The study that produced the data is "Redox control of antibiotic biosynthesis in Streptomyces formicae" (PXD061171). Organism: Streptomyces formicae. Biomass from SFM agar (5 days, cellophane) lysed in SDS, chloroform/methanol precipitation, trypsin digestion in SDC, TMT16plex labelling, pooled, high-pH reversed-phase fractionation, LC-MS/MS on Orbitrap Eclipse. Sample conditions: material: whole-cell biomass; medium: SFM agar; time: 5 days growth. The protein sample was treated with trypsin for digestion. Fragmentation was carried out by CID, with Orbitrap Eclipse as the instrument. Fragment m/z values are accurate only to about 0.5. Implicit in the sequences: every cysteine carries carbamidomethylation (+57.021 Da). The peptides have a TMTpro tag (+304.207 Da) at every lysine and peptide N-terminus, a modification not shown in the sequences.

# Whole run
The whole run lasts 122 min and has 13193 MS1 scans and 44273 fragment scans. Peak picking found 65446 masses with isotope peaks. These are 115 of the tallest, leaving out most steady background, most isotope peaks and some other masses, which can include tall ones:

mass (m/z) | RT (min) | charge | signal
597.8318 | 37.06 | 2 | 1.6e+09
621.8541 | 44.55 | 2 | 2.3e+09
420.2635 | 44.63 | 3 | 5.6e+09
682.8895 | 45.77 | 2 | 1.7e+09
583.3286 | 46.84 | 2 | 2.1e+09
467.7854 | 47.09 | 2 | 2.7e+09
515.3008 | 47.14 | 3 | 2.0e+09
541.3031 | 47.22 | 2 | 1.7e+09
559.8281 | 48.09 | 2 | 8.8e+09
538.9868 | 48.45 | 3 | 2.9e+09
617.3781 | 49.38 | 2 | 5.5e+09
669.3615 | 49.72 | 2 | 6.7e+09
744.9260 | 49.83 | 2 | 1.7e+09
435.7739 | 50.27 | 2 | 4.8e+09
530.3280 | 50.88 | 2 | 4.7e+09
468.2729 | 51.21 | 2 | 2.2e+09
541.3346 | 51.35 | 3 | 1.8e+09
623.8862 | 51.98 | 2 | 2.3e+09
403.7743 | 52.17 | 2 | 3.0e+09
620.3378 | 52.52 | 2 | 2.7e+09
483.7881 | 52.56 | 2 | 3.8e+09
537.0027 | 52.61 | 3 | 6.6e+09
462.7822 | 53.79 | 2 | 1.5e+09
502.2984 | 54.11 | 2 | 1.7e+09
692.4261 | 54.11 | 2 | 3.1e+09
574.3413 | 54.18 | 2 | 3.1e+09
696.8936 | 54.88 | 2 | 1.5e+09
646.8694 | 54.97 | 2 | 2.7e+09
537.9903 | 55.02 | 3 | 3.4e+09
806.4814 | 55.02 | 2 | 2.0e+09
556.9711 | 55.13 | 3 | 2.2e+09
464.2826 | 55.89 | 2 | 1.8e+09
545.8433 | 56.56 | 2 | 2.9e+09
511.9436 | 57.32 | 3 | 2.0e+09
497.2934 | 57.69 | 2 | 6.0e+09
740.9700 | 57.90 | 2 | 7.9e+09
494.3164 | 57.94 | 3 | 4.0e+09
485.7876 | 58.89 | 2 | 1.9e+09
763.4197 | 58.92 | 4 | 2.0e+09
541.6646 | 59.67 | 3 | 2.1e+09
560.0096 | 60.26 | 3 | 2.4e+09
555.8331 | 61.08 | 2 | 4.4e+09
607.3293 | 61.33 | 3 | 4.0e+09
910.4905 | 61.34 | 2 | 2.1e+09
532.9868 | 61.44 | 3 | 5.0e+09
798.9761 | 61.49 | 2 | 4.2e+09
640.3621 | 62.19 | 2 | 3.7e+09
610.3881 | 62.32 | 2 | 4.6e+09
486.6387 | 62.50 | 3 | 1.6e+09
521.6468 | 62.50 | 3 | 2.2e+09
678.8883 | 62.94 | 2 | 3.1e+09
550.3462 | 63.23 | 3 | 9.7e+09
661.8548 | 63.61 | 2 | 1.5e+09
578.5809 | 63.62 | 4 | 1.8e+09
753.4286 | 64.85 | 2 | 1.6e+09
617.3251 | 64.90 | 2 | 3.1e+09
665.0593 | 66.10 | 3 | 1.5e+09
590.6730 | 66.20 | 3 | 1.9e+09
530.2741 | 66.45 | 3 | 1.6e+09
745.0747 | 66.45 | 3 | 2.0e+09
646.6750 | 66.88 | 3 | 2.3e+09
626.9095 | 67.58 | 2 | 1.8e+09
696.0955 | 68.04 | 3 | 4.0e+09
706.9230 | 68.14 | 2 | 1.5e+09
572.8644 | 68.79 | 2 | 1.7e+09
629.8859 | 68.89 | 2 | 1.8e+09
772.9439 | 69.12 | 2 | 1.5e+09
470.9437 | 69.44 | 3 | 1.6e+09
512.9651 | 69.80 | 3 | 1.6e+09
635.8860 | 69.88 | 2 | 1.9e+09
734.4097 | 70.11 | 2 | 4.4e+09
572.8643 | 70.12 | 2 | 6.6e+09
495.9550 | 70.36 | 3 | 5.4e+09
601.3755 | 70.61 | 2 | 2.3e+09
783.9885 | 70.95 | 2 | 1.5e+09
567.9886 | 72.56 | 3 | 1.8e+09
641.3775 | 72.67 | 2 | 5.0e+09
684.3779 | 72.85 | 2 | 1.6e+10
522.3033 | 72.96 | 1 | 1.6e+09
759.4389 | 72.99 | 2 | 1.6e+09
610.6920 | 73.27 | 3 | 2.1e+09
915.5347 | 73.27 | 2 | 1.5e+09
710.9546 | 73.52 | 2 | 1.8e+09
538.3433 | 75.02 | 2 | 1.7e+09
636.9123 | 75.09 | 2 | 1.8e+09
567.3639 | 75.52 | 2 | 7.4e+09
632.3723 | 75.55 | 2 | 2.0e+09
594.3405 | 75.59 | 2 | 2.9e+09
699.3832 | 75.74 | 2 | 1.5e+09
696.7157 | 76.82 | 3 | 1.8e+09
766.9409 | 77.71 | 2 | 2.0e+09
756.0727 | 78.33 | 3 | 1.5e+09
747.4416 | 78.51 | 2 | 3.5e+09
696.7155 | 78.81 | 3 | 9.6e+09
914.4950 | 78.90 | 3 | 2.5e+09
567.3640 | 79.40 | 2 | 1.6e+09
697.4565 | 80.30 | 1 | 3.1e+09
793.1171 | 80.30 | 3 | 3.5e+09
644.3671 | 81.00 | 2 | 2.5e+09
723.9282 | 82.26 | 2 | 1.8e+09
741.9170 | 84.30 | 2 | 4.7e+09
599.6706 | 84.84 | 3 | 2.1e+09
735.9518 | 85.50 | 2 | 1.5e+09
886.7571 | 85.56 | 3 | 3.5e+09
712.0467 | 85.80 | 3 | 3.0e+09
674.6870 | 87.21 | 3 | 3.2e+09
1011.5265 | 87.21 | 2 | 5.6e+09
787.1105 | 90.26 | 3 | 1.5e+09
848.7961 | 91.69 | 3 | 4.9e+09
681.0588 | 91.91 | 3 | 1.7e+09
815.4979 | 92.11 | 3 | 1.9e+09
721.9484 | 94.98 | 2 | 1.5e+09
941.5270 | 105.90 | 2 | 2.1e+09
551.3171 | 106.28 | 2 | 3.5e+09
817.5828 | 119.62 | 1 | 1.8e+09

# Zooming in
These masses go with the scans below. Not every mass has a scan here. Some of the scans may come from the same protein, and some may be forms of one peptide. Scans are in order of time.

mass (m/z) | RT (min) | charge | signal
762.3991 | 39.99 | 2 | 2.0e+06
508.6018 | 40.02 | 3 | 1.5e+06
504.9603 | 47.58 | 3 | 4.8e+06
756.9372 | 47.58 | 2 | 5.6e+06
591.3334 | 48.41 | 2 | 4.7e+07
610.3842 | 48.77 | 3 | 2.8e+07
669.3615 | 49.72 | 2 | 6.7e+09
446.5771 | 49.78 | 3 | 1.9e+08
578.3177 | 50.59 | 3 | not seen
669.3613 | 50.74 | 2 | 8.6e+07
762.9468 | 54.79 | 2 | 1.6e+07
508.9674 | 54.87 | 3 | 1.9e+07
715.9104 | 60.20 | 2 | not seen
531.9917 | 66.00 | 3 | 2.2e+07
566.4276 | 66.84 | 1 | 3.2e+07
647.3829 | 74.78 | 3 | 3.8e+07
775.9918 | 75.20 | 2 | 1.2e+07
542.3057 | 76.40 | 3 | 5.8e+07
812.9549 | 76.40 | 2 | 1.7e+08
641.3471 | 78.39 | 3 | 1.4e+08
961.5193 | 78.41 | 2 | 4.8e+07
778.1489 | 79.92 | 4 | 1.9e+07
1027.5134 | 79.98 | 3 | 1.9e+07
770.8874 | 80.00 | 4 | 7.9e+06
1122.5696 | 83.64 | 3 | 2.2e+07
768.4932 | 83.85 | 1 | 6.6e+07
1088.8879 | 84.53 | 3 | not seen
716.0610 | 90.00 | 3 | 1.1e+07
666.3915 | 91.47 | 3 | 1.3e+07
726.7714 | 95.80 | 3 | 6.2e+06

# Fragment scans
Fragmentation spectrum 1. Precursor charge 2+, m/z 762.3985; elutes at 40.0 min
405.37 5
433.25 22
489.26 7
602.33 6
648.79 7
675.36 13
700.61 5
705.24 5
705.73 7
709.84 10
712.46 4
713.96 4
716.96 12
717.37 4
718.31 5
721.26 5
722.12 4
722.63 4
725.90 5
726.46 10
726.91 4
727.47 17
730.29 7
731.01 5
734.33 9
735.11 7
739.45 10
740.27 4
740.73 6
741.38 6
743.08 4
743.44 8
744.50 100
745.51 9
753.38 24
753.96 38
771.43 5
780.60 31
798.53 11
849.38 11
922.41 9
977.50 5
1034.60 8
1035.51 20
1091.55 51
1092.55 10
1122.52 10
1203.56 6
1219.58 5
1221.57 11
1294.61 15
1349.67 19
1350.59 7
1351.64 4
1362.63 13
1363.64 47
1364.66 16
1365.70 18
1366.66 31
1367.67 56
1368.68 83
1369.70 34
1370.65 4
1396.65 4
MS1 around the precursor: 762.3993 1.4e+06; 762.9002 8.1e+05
Annotation: 1091.55 = y10, 753.38 = prec-H2O²⁺, 433.25 = b1, 1035.51 = b7, 1349.67 = b10, 675.36 = b4, 1221.57 = b9, 849.38 = y7, 1122.52 = b8, 1092.55 = y10 M+1, 922.41 = b6, 1034.60 = y9, 1350.59 = b10 M+1, 489.26 = y4, 1203.56 = b9-H2O, 602.33 = y5, 977.50 = y8, 405.37 = a1
Best hit: QGGQSCISVQR, probability 0.99

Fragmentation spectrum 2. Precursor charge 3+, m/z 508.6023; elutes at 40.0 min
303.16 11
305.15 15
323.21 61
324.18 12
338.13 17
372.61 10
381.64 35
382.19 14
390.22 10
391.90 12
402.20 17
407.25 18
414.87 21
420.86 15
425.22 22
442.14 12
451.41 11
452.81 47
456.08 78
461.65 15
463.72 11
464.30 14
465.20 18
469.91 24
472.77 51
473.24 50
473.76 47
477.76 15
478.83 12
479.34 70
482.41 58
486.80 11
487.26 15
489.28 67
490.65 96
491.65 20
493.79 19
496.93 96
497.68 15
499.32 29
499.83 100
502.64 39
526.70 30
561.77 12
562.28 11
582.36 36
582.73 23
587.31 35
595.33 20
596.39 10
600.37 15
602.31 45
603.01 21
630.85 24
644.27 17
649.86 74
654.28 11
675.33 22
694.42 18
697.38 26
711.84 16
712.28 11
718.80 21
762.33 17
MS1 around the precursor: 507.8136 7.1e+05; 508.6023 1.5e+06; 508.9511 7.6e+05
Annotation: 489.28 = y4, 602.31 = y5, 502.64 = prec-H2O³⁺, 381.64 = y6²⁺ or b5²⁺, 425.22 = y7²⁺, 675.33 = b4 or b10²⁺, 402.20 = y3, 762.33 = y6 or b5, 561.77 = b8²⁺, 303.16 = y2
Best hit: QGGQSCISVQR, probability 0.99

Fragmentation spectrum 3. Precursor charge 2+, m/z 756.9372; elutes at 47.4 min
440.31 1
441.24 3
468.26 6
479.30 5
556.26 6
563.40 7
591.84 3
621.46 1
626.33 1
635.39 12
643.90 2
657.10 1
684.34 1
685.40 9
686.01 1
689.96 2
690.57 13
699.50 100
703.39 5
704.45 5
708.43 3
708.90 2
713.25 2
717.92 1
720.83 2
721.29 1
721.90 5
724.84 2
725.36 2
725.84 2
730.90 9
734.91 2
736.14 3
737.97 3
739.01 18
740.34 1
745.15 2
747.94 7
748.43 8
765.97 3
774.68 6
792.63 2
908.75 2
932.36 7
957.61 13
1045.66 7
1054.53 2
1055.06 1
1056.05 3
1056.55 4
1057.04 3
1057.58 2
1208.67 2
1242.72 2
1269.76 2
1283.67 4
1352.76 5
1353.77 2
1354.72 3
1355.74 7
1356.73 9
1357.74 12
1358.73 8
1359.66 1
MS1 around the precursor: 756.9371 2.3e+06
Annotation: 699.50 = b8²⁺, 957.61 = b3, 690.57 = b8-H2O²⁺, 635.39 = b7²⁺, 747.94 = prec-H2O²⁺, 1045.66 = y8, 556.26 = y6, 468.26 = b1, 441.24 = y5-H2O
Best hit: YGKPAGSQP, probability 0.99

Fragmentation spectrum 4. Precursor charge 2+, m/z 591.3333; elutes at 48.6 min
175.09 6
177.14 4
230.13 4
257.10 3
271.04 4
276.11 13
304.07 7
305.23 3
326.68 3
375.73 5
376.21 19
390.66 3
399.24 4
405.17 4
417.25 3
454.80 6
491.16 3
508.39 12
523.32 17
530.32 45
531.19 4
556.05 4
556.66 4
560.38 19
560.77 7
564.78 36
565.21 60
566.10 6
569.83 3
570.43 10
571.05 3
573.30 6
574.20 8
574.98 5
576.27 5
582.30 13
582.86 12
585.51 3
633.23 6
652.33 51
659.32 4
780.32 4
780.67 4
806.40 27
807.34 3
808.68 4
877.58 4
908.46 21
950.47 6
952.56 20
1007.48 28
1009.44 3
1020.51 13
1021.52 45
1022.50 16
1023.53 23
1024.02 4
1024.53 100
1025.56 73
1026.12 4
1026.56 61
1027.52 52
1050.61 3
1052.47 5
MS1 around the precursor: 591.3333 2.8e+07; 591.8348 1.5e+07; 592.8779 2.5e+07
Annotation: 652.33 = b3, 530.32 = y4, 1007.48 = b6, 806.40 = y6, 908.46 = b5, 376.21 = b1, 523.32 = b2, 582.30 = prec-H2O²⁺, 175.09 = y1, 780.32 = b4, 531.19 = y4 M+1, 659.32 = y5, 257.10 = y2-NH3, 807.34 = y6 M+1
Best hit: AFEQQVR, probability 0.99

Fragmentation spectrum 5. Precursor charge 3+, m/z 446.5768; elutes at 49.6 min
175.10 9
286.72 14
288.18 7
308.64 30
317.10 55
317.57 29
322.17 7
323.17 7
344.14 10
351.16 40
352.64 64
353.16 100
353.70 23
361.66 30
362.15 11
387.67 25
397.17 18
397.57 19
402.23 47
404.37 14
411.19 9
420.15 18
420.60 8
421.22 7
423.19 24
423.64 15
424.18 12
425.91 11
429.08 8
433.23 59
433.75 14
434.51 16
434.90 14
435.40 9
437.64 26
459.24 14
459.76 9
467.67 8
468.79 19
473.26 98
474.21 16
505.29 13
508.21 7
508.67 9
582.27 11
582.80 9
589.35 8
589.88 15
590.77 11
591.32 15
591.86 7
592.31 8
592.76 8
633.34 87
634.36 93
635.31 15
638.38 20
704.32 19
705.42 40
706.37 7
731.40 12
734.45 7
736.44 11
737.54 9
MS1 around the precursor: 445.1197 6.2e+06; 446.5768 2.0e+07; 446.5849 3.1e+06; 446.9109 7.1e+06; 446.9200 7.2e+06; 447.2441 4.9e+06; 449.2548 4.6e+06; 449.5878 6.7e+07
Annotation: 473.26 = y4, 634.36 = b3, 633.34 = y5, 352.64 = y6²⁺, 433.23 = b5²⁺, 317.10 = y5²⁺, 402.23 = y3, 705.42 = b4, 704.32 = y6, 468.79 = b6²⁺, 474.21 = y4 M+1, 635.31 = b3 M+1, 404.37 = b1, 505.29 = b2, 582.27 = b8²⁺, 175.10 = y1, 467.67 = y8²⁺, 288.18 = y2, 706.37 = b4 M+1
Best hit: VTEACANLR, probability 0.99

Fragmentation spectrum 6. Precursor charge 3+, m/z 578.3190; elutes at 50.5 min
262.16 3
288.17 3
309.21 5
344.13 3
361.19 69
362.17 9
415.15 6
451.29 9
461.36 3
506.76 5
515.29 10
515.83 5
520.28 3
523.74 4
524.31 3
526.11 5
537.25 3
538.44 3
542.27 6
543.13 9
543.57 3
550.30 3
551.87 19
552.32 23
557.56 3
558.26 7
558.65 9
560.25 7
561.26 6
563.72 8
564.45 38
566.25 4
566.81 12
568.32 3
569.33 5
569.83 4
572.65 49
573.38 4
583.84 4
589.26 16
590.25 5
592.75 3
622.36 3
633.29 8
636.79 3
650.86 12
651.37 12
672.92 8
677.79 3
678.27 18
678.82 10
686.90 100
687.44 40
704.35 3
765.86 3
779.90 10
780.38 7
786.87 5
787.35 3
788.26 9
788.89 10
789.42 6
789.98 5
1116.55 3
Annotation: 686.90 = b9²⁺, 361.19 = y2, 678.27 = b9-H2O²⁺ or b9-NH3²⁺, 589.26 = y4, 515.29 = b6²⁺, 779.90 = b10²⁺, 558.65 = y9²⁺, 362.17 = y2 M+1, 563.72 = b7-H2O²⁺, 590.25 = y4 M+1, 704.35 = y5, 636.79 = y10²⁺, 1116.55 = y9, 622.36 = b8²⁺, 461.36 = b1
Best hit: RRPSVEDVEWR, probability 0.99

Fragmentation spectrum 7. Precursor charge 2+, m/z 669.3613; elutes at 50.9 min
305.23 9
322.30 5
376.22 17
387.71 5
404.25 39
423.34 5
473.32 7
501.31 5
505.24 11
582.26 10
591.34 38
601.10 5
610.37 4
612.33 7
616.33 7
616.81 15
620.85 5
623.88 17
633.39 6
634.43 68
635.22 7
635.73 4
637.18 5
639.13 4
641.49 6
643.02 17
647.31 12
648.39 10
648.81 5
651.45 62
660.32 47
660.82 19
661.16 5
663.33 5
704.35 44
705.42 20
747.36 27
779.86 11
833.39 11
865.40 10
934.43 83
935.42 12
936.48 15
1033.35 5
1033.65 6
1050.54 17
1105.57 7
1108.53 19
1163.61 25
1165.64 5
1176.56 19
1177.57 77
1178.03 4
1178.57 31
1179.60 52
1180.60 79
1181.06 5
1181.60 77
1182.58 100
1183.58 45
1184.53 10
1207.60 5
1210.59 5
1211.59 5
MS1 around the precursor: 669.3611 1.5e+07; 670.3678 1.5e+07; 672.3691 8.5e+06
Same neutral mass as scan 5, at another charge. Shared peaks include scan 5's b1, b2, b3, b4, y4, y5 and y6.
Annotation: 934.43 = y8, 634.43 = b3, 660.32 = prec-H2O²⁺, 704.35 = y6, 404.25 = b1, 1163.61 = b8, 705.42 = b4, 376.22 = a1, 1050.54 = b7, 936.48 = b6, 935.42 = y8 M+1, 505.24 = b2, 833.39 = y7, 865.40 = b5, 473.32 = y4, 633.39 = y5
Best hit: VTEACANLR, probability 0.99

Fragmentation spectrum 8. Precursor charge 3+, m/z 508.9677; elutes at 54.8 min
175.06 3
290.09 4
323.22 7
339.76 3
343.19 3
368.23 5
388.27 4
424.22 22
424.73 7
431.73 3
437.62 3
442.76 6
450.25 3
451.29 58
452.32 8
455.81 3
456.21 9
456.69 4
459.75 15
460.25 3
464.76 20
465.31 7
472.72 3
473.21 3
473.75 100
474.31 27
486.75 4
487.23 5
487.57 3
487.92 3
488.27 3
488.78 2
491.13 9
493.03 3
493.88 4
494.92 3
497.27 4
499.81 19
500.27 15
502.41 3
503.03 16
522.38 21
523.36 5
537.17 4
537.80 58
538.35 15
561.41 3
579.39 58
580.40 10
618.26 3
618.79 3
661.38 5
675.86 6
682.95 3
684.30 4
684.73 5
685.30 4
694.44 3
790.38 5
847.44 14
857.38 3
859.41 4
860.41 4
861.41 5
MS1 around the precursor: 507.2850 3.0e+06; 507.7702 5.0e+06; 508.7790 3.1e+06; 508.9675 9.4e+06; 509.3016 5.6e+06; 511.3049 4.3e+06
Annotation: 473.75 = b6²⁺, 451.29 = y1, 579.39 = y3, 537.80 = b8²⁺, 522.38 = y2, 464.76 = b6-H2O²⁺, 847.44 = b5, 580.40 = y3 M+1, 452.32 = y1 M+1, 368.23 = y5²⁺, 790.38 = b4, 523.36 = y2 M+1, 661.38 = b3, 339.76 = y4²⁺
Best hit: DLQEGVGAK, probability 0.99

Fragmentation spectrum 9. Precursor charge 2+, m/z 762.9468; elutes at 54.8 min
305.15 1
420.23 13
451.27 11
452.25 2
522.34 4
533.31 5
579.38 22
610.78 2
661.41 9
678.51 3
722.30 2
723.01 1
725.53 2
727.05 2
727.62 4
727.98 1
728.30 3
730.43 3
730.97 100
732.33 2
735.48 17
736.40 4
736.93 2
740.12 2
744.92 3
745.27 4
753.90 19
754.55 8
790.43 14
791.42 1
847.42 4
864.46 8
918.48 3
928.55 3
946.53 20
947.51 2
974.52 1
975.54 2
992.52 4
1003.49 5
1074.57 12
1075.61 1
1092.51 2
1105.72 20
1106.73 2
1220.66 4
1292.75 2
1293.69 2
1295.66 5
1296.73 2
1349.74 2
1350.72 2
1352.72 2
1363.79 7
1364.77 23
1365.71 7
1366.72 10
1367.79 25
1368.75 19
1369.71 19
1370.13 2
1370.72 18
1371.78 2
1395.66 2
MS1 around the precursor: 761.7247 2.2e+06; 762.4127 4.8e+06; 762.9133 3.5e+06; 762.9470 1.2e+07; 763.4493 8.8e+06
The same neutral mass as scan 8, in a different charge state and at about the same time. Shared peaks include scan 8's b3, b4, b5, y1, y2 and y3.
Annotation: 579.38 = y3, 1105.72 = y8, 946.53 = b6, 753.90 = prec-H2O²⁺, 735.48 = y5, 790.43 = b4, 420.23 = b1, 1074.57 = b8, 451.27 = y1, 661.41 = b3, 864.46 = y6, 1003.49 = b7, 533.31 = b2, 522.34 = y2, 847.42 = b5, 992.52 = y7, 736.40 = y5 M+1, 678.51 = y4, 928.55 = b6-H2O, 918.48 = a6, 1106.73 = y8 M+1, 947.51 = b6 M+1, 452.25 = y1 M+1, 791.42 = b4 M+1, 1075.61 = b8 M+1
Best hit: DLQEGVGAK, probability 0.99

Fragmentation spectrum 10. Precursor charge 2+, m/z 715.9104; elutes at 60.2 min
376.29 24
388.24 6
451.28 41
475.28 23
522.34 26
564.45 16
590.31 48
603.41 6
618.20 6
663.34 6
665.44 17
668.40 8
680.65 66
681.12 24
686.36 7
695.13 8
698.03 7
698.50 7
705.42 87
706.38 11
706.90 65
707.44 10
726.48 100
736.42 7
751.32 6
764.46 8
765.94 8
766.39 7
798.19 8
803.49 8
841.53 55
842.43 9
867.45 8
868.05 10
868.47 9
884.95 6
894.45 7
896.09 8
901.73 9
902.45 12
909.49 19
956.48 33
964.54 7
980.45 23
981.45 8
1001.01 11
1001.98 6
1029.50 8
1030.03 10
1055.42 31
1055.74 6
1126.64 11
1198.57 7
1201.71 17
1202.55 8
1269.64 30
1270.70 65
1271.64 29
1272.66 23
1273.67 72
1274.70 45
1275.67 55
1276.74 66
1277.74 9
Annotation: 726.48 = y4, 705.42 = b4, 706.90 = prec-H2O²⁺, 841.53 = y5, 590.31 = b3, 451.28 = y1, 956.48 = y6, 1055.42 = y7, 522.34 = y2, 376.29 = b1, 475.28 = b2, 980.45 = b7, 909.49 = b6, 706.38 = b4 M+1, 842.43 = y5 M+1, 981.45 = b7 M+1
Best hit: AVDDGFAK, probability 0.99

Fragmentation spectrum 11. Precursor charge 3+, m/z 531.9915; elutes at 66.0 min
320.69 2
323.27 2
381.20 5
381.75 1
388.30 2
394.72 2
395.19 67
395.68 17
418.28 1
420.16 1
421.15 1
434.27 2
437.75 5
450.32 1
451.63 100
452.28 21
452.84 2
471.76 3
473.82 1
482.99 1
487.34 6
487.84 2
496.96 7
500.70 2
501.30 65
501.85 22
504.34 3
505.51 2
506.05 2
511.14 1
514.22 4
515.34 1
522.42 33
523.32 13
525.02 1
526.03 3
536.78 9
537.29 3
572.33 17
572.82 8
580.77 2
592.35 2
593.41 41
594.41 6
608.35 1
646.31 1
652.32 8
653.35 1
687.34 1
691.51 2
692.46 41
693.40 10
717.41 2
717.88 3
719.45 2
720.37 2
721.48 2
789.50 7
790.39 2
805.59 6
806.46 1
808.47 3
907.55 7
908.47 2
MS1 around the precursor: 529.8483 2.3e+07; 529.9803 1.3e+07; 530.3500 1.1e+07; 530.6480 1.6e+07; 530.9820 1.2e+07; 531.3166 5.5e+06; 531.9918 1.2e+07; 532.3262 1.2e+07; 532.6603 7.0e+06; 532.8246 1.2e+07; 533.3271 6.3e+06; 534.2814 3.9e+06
Annotation: 451.63 = b5²⁺, 395.19 = b4²⁺, 501.30 = b6²⁺, 593.41 = y3, 692.46 = y4, 522.42 = y2, 572.33 = b8²⁺, 523.32 = y2 M+1, 693.40 = y4 M+1, 536.78 = b7²⁺, 652.32 = b3, 789.50 = b4, 594.41 = y3 M+1, 805.59 = y5, 471.76 = y6²⁺, 504.34 = y2-H2O, 434.27 = b1, 790.39 = b4 M+1, 653.35 = b3 M+1, 806.46 = y5 M+1
Best hit: EFAHIVAAK, probability 0.99

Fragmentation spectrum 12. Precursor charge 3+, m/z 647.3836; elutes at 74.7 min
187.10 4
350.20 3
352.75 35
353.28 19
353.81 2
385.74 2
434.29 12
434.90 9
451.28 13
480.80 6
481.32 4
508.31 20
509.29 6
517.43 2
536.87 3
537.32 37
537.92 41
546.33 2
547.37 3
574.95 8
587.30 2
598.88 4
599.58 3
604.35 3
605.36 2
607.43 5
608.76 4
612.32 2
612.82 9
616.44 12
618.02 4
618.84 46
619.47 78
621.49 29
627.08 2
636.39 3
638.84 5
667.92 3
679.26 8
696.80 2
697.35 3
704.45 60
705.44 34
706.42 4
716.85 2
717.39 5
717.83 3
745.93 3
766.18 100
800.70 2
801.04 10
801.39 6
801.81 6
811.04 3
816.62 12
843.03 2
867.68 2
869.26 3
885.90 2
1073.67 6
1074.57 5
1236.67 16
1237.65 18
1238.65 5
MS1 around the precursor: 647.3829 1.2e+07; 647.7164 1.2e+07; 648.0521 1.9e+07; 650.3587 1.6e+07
Annotation: 704.45 = y4, 618.84 = b8²⁺, 537.32 = b7²⁺, 352.75 = y4²⁺, 705.44 = y4 M+1, 508.31 = y2, 1236.67 = b8, 451.28 = y1, 616.44 = a3, 1073.67 = b7, 480.80 = b6²⁺, 509.29 = y2 M+1, 1074.57 = b7 M+1, 607.43 = y3, 547.37 = b2, 697.35 = y10²⁺, 716.85 = b10²⁺
Best hit: ELPTSQLYPVGK, probability 0.99

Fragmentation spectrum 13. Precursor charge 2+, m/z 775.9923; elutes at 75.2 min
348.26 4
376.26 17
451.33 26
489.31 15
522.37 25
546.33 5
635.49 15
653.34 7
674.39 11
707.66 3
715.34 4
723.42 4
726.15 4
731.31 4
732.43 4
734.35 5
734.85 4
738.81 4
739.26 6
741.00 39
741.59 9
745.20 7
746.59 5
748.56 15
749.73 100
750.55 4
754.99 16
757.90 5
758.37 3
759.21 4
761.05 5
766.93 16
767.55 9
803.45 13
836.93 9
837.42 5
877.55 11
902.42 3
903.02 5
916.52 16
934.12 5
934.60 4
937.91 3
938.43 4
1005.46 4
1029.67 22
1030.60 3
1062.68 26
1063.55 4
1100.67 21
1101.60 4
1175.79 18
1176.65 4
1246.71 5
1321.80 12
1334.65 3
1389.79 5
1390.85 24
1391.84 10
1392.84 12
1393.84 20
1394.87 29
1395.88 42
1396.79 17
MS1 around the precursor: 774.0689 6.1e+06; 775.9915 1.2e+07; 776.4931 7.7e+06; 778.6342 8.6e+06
Annotation: 1062.68 = y7, 451.33 = y1, 522.37 = y2, 1029.67 = b7, 1100.67 = b8, 1175.79 = y8, 376.26 = b1, 766.93 = prec-H2O²⁺, 916.52 = b6, 635.49 = y3, 489.31 = b2, 748.56 = y4, 803.45 = b5, 877.55 = y5, 674.39 = b4, 546.33 = b3, 1101.60 = b8 M+1, 1176.65 = y8 M+1, 1063.55 = y7 M+1, 348.26 = a1, 1030.60 = b7 M+1
Best hit: AIGQELLAK, probability 0.99

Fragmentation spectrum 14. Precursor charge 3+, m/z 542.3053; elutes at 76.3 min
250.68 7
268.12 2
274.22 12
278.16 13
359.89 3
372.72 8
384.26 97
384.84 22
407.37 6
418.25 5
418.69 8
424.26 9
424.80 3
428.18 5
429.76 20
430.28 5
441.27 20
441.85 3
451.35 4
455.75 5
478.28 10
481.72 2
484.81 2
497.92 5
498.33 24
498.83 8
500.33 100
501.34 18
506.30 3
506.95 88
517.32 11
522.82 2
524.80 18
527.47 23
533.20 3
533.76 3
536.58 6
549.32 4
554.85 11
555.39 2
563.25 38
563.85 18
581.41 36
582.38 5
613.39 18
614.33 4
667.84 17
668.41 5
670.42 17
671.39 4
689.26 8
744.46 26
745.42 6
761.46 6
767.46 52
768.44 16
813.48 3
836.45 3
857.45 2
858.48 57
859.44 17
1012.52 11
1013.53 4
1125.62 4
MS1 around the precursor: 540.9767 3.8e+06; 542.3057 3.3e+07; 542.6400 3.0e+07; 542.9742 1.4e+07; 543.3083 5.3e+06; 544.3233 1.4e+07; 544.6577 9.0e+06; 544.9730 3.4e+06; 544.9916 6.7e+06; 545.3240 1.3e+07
Annotation: 500.33 = y4, 384.26 = y7²⁺, 506.95 = b6²⁺, 858.48 = b4, 767.46 = y7, 563.25 = b7²⁺, 581.41 = b2, 744.46 = b3, 429.76 = b4²⁺, 441.27 = y8²⁺, 501.34 = y4 M+1, 613.39 = y5, 859.44 = b4 M+1, 667.84 = b9-H2O²⁺ or b9-NH3²⁺, 670.42 = y6, 768.44 = y7 M+1, 274.22 = y2, 1012.52 = b6, 478.28 = b5²⁺, 372.72 = b3²⁺, 250.68 = y4²⁺, 745.42 = b3 M+1, 582.38 = b2 M+1, 418.25 = b1, 497.92 = b6-H2O²⁺, 614.33 = y5 M+1, 671.39 = y6 M+1, 1013.53 = b6 M+1, 1125.62 = b7, 522.82 = y9²⁺
Best hit: LYYNPGLPEVR, probability 0.99

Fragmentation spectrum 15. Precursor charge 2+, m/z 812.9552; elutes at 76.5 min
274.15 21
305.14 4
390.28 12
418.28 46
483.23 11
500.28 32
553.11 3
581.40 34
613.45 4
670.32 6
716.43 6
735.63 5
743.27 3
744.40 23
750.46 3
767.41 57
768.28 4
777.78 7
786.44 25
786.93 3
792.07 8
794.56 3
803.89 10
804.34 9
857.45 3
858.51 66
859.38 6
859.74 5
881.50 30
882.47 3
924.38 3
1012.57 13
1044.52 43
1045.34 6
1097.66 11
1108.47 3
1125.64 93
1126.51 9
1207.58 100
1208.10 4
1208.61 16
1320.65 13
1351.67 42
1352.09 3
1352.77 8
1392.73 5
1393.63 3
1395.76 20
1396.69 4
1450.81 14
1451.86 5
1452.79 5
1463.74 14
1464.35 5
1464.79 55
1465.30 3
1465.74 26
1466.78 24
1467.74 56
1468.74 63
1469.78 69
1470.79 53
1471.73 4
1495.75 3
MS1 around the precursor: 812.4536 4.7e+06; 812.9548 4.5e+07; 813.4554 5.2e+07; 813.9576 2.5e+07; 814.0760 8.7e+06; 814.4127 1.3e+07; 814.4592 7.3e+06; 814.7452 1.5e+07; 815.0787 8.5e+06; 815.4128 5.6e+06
Same neutral mass as scan 14, at another charge and at about the same time. Shared peaks include that scan's b4, b6, b7, y2, y4, y5, y6 and y7.
Annotation: 1207.58 = y10, 1125.64 = b7, 858.51 = b4, 767.41 = y7, 418.28 = b1, 1044.52 = y9, 1351.67 = b9, 581.40 = b2, 500.28 = y4, 881.50 = y8, 744.40 = b3, 274.15 = y2, 1450.81 = b10, 1012.57 = b6, 390.28 = a1, 483.23 = y4-NH3, 1097.66 = a7, 803.89 = prec-H2O²⁺, 1126.51 = b7 M+1, 859.38 = b4 M+1, 1045.34 = y9 M+1, 716.43 = a3, 670.32 = y6, 1451.86 = b10 M+1, 768.28 = y7 M+1, 613.45 = y5, 882.47 = y8 M+1, 750.46 = y7-NH3
Best hit: LYYNPGLPEVR, probability 0.99

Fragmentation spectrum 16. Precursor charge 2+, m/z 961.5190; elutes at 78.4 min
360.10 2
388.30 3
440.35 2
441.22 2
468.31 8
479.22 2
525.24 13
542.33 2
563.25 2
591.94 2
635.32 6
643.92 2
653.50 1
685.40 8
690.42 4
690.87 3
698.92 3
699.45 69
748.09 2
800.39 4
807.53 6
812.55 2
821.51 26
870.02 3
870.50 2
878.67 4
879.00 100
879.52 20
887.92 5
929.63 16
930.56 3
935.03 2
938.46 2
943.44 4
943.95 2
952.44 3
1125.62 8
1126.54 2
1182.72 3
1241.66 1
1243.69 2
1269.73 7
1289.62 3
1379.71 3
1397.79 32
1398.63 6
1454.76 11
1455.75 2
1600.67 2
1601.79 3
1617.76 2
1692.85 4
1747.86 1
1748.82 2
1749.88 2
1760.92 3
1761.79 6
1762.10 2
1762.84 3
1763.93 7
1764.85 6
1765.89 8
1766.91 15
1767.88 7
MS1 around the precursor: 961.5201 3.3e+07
Annotation: 879.00 = b11²⁺, 699.45 = y10²⁺ or b8²⁺, 1397.79 = y10 or b8, 821.51 = b10²⁺, 929.63 = a3, 525.24 = y4 or b2, 1454.76 = y11, 468.31 = b1, 1125.62 = b5, 1269.73 = b7, 635.32 = y5-H2O, 952.44 = prec-H2O²⁺, 1182.72 = b6, 1126.54 = b5 M+1, 1455.75 = y11 M+1
Best hit: YGKPAGSQPFDF, probability 0.98

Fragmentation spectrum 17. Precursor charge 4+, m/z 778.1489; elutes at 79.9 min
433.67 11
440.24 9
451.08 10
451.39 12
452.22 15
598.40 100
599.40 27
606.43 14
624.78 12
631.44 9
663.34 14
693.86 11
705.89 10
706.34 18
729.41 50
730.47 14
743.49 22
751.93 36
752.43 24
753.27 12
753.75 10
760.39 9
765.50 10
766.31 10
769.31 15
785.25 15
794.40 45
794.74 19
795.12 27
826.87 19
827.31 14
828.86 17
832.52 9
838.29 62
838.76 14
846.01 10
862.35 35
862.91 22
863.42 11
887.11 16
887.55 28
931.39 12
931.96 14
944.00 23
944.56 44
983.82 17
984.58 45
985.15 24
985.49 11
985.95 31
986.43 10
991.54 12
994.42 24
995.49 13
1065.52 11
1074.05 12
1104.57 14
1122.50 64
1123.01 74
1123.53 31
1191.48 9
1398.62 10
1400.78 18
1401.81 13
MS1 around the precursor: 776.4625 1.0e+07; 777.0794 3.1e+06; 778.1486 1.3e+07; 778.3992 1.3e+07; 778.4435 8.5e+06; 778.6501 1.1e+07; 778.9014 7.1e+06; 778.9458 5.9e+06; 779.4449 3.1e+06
Annotation: 598.40 = y2, 1123.01 = b17²⁺, 838.29 = b19³⁺, 729.41 = y3, 862.35 = y12²⁺, 599.40 = y2 M+1, 994.42 = b6, 944.00 = y13²⁺, 826.87 = y11²⁺, 706.34 = y15³⁺, 663.34 = b3, 730.47 = y3 M+1, 995.49 = b6 M+1, 931.39 = b13²⁺, 451.39 = y1, 1065.52 = b16²⁺, 753.75 = y10²⁺, 1191.48 = b18²⁺, 760.39 = b4-H2O
Best hit: MNLDTDTQYAFTRPVADHMFK, probability 0.99

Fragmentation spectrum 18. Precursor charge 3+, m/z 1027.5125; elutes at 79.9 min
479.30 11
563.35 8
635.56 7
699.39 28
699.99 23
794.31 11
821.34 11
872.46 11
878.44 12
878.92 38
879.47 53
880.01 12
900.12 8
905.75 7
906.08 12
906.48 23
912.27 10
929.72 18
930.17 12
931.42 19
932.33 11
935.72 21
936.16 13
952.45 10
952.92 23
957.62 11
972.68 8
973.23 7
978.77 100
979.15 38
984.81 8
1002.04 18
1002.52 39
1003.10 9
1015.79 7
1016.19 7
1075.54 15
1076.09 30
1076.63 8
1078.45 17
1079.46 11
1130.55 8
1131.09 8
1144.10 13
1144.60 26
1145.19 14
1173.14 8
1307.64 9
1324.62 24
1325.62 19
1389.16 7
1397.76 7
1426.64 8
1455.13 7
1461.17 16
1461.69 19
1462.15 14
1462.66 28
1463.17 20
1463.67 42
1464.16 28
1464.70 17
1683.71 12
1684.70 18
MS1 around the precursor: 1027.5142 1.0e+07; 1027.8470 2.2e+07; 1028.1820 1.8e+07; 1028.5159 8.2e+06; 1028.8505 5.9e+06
Compared with scan 3, this peptide measures about 1567.66 Da heavier. Recurring here: scan 3's b3, b7²⁺ and b8²⁺.
Annotation: 978.77 = y19²⁺ or b23³⁺, 879.47 = b11²⁺, 1002.52 = b13²⁺, 699.39 = b8²⁺, 1144.60 = b15²⁺, 1324.62 = y13, 906.48 = y17²⁺, 952.92 = b12²⁺, 935.72 = b22³⁺, 1325.62 = y13 M+1, 931.42 = y10, 1078.45 = y11, 1075.54 = b14²⁺, 878.44 = b20³⁺, 1683.71 = y16, 932.33 = y10 M+1, 479.30 = b3²⁺, 1079.46 = y11 M+1, 957.62 = b3, 794.31 = y9, 563.35 = b5²⁺, 635.56 = b7²⁺, 1397.76 = b8
Best hit: YGKPAGSQPFDFVFHGGSGSTAEE, probability 0.90

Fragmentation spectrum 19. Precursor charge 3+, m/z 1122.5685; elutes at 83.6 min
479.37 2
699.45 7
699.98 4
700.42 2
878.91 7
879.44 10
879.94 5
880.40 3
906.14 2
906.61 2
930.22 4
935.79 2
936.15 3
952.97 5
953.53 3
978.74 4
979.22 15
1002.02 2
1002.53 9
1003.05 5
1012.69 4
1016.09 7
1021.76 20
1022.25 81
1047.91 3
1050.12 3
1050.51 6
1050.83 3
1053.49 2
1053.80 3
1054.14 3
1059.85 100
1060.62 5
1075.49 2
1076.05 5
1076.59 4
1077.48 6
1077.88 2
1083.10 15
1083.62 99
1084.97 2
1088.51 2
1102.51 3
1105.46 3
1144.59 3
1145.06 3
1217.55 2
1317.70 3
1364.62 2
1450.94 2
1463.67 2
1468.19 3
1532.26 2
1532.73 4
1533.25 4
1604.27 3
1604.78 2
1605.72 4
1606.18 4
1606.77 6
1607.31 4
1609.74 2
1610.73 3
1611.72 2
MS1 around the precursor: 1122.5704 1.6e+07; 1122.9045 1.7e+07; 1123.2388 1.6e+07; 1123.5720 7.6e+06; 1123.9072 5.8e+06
Compared with scan 18, the neutral mass is about 285.17 Da heavier. Recurring here: scan 18's b8²⁺, b11²⁺ and b13²⁺. Moved by the same mass: scan 18's y13 to 1609.74 (y16 here).
Annotation: 1022.25 = y11, 1021.76 = b24³⁺, 1083.10 = b26³⁺, 879.44 = b11²⁺, 1002.53 = b13²⁺, 699.45 = b8²⁺, 1609.74 = y16
Best hit: YGKPAGSQPFDFVFHGGSGSTAEEIAT, probability 0.55

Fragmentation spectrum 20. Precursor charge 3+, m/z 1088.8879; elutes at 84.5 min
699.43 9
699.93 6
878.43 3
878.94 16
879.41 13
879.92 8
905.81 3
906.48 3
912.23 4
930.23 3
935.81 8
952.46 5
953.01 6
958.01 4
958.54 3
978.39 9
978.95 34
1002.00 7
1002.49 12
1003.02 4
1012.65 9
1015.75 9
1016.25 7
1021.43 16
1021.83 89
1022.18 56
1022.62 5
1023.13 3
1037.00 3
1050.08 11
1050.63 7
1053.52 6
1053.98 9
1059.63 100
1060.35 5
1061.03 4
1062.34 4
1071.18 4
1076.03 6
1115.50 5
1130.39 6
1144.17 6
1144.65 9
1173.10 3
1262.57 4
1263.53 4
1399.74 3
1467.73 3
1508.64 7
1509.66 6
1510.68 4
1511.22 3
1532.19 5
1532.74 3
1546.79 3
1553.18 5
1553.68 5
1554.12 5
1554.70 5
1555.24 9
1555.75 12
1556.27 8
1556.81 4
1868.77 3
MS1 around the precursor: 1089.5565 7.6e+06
Relative to scan 18, the neutral mass is about 184.13 Da heavier. Shared peaks include that scan's b8²⁺, b12²⁺, b13²⁺ and b15²⁺. Moved by the same mass: scan 18's y9 to 978.39 (y11 here), y10 to 1115.50 (y12 here), y11 to 1262.57 (y13 here), y13 to 1508.64 (y15 here).
Annotation: 1059.63 = b25³⁺, 1021.83 = b24³⁺, 978.95 = b23³⁺, 878.94 = b11²⁺, 1002.49 = b13²⁺, 699.43 = b8²⁺, 978.39 = y11, 1015.75 = b24-H2O³⁺, 1508.64 = y15, 1144.17 = b15²⁺, 1509.66 = y15 M+1, 952.46 = b12²⁺, 1115.50 = y12, 1262.57 = y13, 1263.53 = y13 M+1
Best hit: YGKPAGSQPFDFVFHGGSGSTAEEIA, probability 0.90

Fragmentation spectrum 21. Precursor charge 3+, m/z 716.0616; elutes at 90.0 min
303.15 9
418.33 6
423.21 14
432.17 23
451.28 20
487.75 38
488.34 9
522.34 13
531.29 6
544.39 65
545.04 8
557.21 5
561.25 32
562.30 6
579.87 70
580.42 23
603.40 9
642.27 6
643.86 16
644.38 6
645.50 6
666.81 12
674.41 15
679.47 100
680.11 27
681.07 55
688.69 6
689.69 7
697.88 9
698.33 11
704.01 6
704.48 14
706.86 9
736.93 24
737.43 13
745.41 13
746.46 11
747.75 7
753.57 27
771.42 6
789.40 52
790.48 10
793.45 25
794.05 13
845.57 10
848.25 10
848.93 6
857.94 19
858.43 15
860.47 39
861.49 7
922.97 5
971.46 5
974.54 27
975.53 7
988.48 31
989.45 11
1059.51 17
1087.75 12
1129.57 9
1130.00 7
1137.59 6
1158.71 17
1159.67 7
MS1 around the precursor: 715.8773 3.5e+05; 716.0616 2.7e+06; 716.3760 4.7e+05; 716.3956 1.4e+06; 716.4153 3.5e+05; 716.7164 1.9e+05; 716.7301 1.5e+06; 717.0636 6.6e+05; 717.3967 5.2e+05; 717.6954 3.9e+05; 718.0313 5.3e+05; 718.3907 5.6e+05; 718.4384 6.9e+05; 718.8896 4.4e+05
Annotation: 679.47 = b10²⁺, 579.87 = b8²⁺, 789.40 = y6, 860.47 = y7, 487.75 = b6²⁺, 561.25 = y4, 988.48 = y8, 974.54 = b6, 793.45 = b12²⁺, 736.93 = b11²⁺, 432.17 = y3, 857.94 = b13²⁺, 1059.51 = y9, 1158.71 = b8, 643.86 = b9²⁺, 674.41 = y5, 1087.75 = b7, 989.45 = y8 M+1, 845.57 = b5, 790.48 = y6 M+1, 303.15 = y2, 861.49 = y7 M+1, 975.53 = b6 M+1, 1159.67 = b8 M+1, 848.93 = b13-H2O²⁺, 771.42 = y6-H2O, 418.33 = b1, 531.29 = b2, 562.30 = y4 M+1, 922.97 = b14²⁺, 971.46 = y8-NH3
Best hit: ILSQVELAQADLEEQR, probability 0.99

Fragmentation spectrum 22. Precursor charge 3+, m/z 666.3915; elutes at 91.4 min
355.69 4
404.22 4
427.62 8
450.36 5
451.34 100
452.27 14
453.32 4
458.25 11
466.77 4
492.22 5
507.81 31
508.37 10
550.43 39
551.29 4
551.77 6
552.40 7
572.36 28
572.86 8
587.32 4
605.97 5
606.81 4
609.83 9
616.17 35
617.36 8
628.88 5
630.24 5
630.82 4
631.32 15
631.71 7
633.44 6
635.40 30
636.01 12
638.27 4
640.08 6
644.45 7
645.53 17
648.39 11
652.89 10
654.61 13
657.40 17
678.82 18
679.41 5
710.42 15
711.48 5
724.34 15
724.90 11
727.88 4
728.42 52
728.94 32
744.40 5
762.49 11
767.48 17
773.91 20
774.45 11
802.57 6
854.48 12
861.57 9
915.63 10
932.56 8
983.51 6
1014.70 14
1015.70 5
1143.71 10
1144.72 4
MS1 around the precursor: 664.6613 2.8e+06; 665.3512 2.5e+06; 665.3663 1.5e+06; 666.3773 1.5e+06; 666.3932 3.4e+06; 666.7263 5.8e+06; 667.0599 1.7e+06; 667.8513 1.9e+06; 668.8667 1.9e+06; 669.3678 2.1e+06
Annotation: 451.34 = y1, 550.43 = y2, 616.17 = b9²⁺, 507.81 = b7²⁺, 635.40 = b10-H2O²⁺, 572.36 = b8²⁺, 773.91 = b12²⁺, 767.48 = y4, 710.42 = y3, 724.34 = b11²⁺, 452.27 = y1 M+1, 1014.70 = b7, 854.48 = y5, 458.25 = b6²⁺, 1143.71 = b8, 915.63 = b6, 644.45 = b10²⁺, 802.57 = b5, 983.51 = y6, 492.22 = y6²⁺, 1015.70 = b7 M+1, 711.48 = y3 M+1, 1144.72 = b8 M+1, 551.29 = y2 M+1, 404.22 = b1, 355.69 = y3²⁺
Best hit: VLLGDLVESGCVK, probability 0.99

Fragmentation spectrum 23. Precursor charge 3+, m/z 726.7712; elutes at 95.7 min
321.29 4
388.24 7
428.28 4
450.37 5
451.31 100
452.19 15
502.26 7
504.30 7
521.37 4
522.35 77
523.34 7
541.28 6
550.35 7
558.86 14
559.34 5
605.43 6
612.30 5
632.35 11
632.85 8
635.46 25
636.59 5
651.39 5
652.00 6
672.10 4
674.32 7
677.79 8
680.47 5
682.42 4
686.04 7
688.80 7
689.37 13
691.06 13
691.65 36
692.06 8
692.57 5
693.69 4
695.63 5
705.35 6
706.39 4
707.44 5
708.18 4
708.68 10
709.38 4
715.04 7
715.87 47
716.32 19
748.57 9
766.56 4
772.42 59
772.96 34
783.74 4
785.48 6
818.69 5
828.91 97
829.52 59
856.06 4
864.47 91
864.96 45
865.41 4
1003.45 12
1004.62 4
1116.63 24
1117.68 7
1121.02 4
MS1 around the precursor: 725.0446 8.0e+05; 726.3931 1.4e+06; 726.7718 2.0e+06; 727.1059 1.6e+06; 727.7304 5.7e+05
Against scan 13, this peptide measures about 627.32 Da heavier. Recurring here: scan 13's y1, y2, y3 and y4. Moved by the same mass: that scan's b1 to 1003.45 (b7 here), b2 to 1116.63 (b8 here).
Annotation: 451.31 = y1, 828.91 = b13²⁺, 864.47 = b14²⁺, 522.35 = y2, 772.42 = b12²⁺, 715.87 = b11²⁺, 635.46 = y3, 1116.63 = b8, 452.19 = y1 M+1, 558.86 = b8²⁺, 1003.45 = b7, 748.57 = y4, 504.30 = y2-H2O, 523.34 = y2 M+1, 1117.68 = b8 M+1, 705.35 = b4, 680.47 = y10²⁺, 636.59 = y3 M+1, 651.39 = b10²⁺, 1004.62 = b7 M+1
Best hit: TLADNLAIGQELLAK, probability 0.99

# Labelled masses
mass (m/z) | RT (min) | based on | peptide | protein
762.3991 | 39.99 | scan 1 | QGGQSCISVQR | Aldehyde dehydrogenase family protein (A0A291QGX0)
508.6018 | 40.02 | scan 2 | QGGQSCISVQR | Aldehyde dehydrogenase family protein (A0A291QGX0)
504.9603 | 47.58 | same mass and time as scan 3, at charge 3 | YGKPAGSQP | Fructose-bisphosphate aldolase (A0A291QCC4)
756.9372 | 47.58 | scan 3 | YGKPAGSQP | Fructose-bisphosphate aldolase (A0A291QCC4)
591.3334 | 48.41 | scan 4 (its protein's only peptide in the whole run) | AFEQQVR | Acetylornithine deacetylase/Succinyl-diaminopimelate desuccinylase-related deacylase (A0A291QFT8) (rests on one peptide)
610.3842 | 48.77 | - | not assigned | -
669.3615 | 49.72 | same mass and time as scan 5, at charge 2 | VTEACANLR | Fructose-bisphosphate aldolase (A0A291QCC4)
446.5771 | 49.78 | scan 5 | VTEACANLR | Fructose-bisphosphate aldolase (A0A291QCC4)
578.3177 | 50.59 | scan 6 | RRPSVEDVEWR | Ferredoxin reductase (A0A291Q848)
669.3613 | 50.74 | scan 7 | VTEACANLR | Fructose-bisphosphate aldolase (A0A291QCC4)
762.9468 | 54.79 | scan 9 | DLQEGVGAK | Fructose-bisphosphate aldolase (A0A291QCC4)
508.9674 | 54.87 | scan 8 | DLQEGVGAK | Fructose-bisphosphate aldolase (A0A291QCC4)
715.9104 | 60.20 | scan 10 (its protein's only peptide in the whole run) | AVDDGFAK | Uncharacterized protein (A0A291Q8E5) (rests on one peptide)
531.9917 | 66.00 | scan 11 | EFAHIVAAK | Fructose-bisphosphate aldolase (A0A291QCC4)
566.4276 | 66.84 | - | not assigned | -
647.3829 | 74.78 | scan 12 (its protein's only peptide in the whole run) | ELPTSQLYPVGK | Putative secreted solute-binding protein (A0A291QB37) (rests on one peptide)
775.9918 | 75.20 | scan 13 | AIGQELLAK | Fructose-bisphosphate aldolase (A0A291QCC4)
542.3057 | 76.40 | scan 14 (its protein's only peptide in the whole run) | LYYNPGLPEVR | Family 10 glycosylhydrolase (A0ABY3WR09) (rests on one peptide)
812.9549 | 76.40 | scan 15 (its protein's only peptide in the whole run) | LYYNPGLPEVR | Family 10 glycosylhydrolase (A0ABY3WR09) (rests on one peptide)
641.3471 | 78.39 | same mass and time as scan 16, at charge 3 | YGKPAGSQPFDF | Fructose-bisphosphate aldolase (A0A291QCC4)
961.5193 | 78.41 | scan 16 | YGKPAGSQPFDF | Fructose-bisphosphate aldolase (A0A291QCC4)
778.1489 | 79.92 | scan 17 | MNLDTDTQYAFTRPVADHMFK | Fructose-bisphosphate aldolase (A0A291QCC4)
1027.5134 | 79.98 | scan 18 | YGKPAGSQPFDFVFHGGSGSTAEE | Fructose-bisphosphate aldolase (A0A291QCC4)
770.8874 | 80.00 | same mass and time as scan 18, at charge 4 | YGKPAGSQPFDFVFHGGSGSTAEE | Fructose-bisphosphate aldolase (A0A291QCC4)
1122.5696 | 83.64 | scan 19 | YGKPAGSQPFDFVFHGGSGSTAEEIAT (uncertain) | Fructose-bisphosphate aldolase (A0A291QCC4), if the peptide is right
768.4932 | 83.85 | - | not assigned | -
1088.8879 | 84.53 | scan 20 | YGKPAGSQPFDFVFHGGSGSTAEEIA | Fructose-bisphosphate aldolase (A0A291QCC4)
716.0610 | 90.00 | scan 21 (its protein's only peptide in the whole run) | ILSQVELAQADLEEQR | Putative LysR-family transcriptional regulator (A0A291Q3P1) (rests on one peptide)
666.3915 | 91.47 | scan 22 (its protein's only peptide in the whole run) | VLLGDLVESGCVK | Multi-component regulatory system-2 (A0A291Q232) (rests on one peptide)
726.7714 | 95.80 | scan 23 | TLADNLAIGQELLAK | Fructose-bisphosphate aldolase (A0A291QCC4)

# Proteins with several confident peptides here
- Scans 3, 5, 7, 8, 9, 11, 13, 16, 17, 18, 20 and 23: 10 peptides of Fructose-bisphosphate aldolase (KY5_4254, A0A291QCC4). These scans cover residues 77-85, 136-150, 229-263, 273-293 and 328-336 of its 343 residues. Scan 19 may belong here too.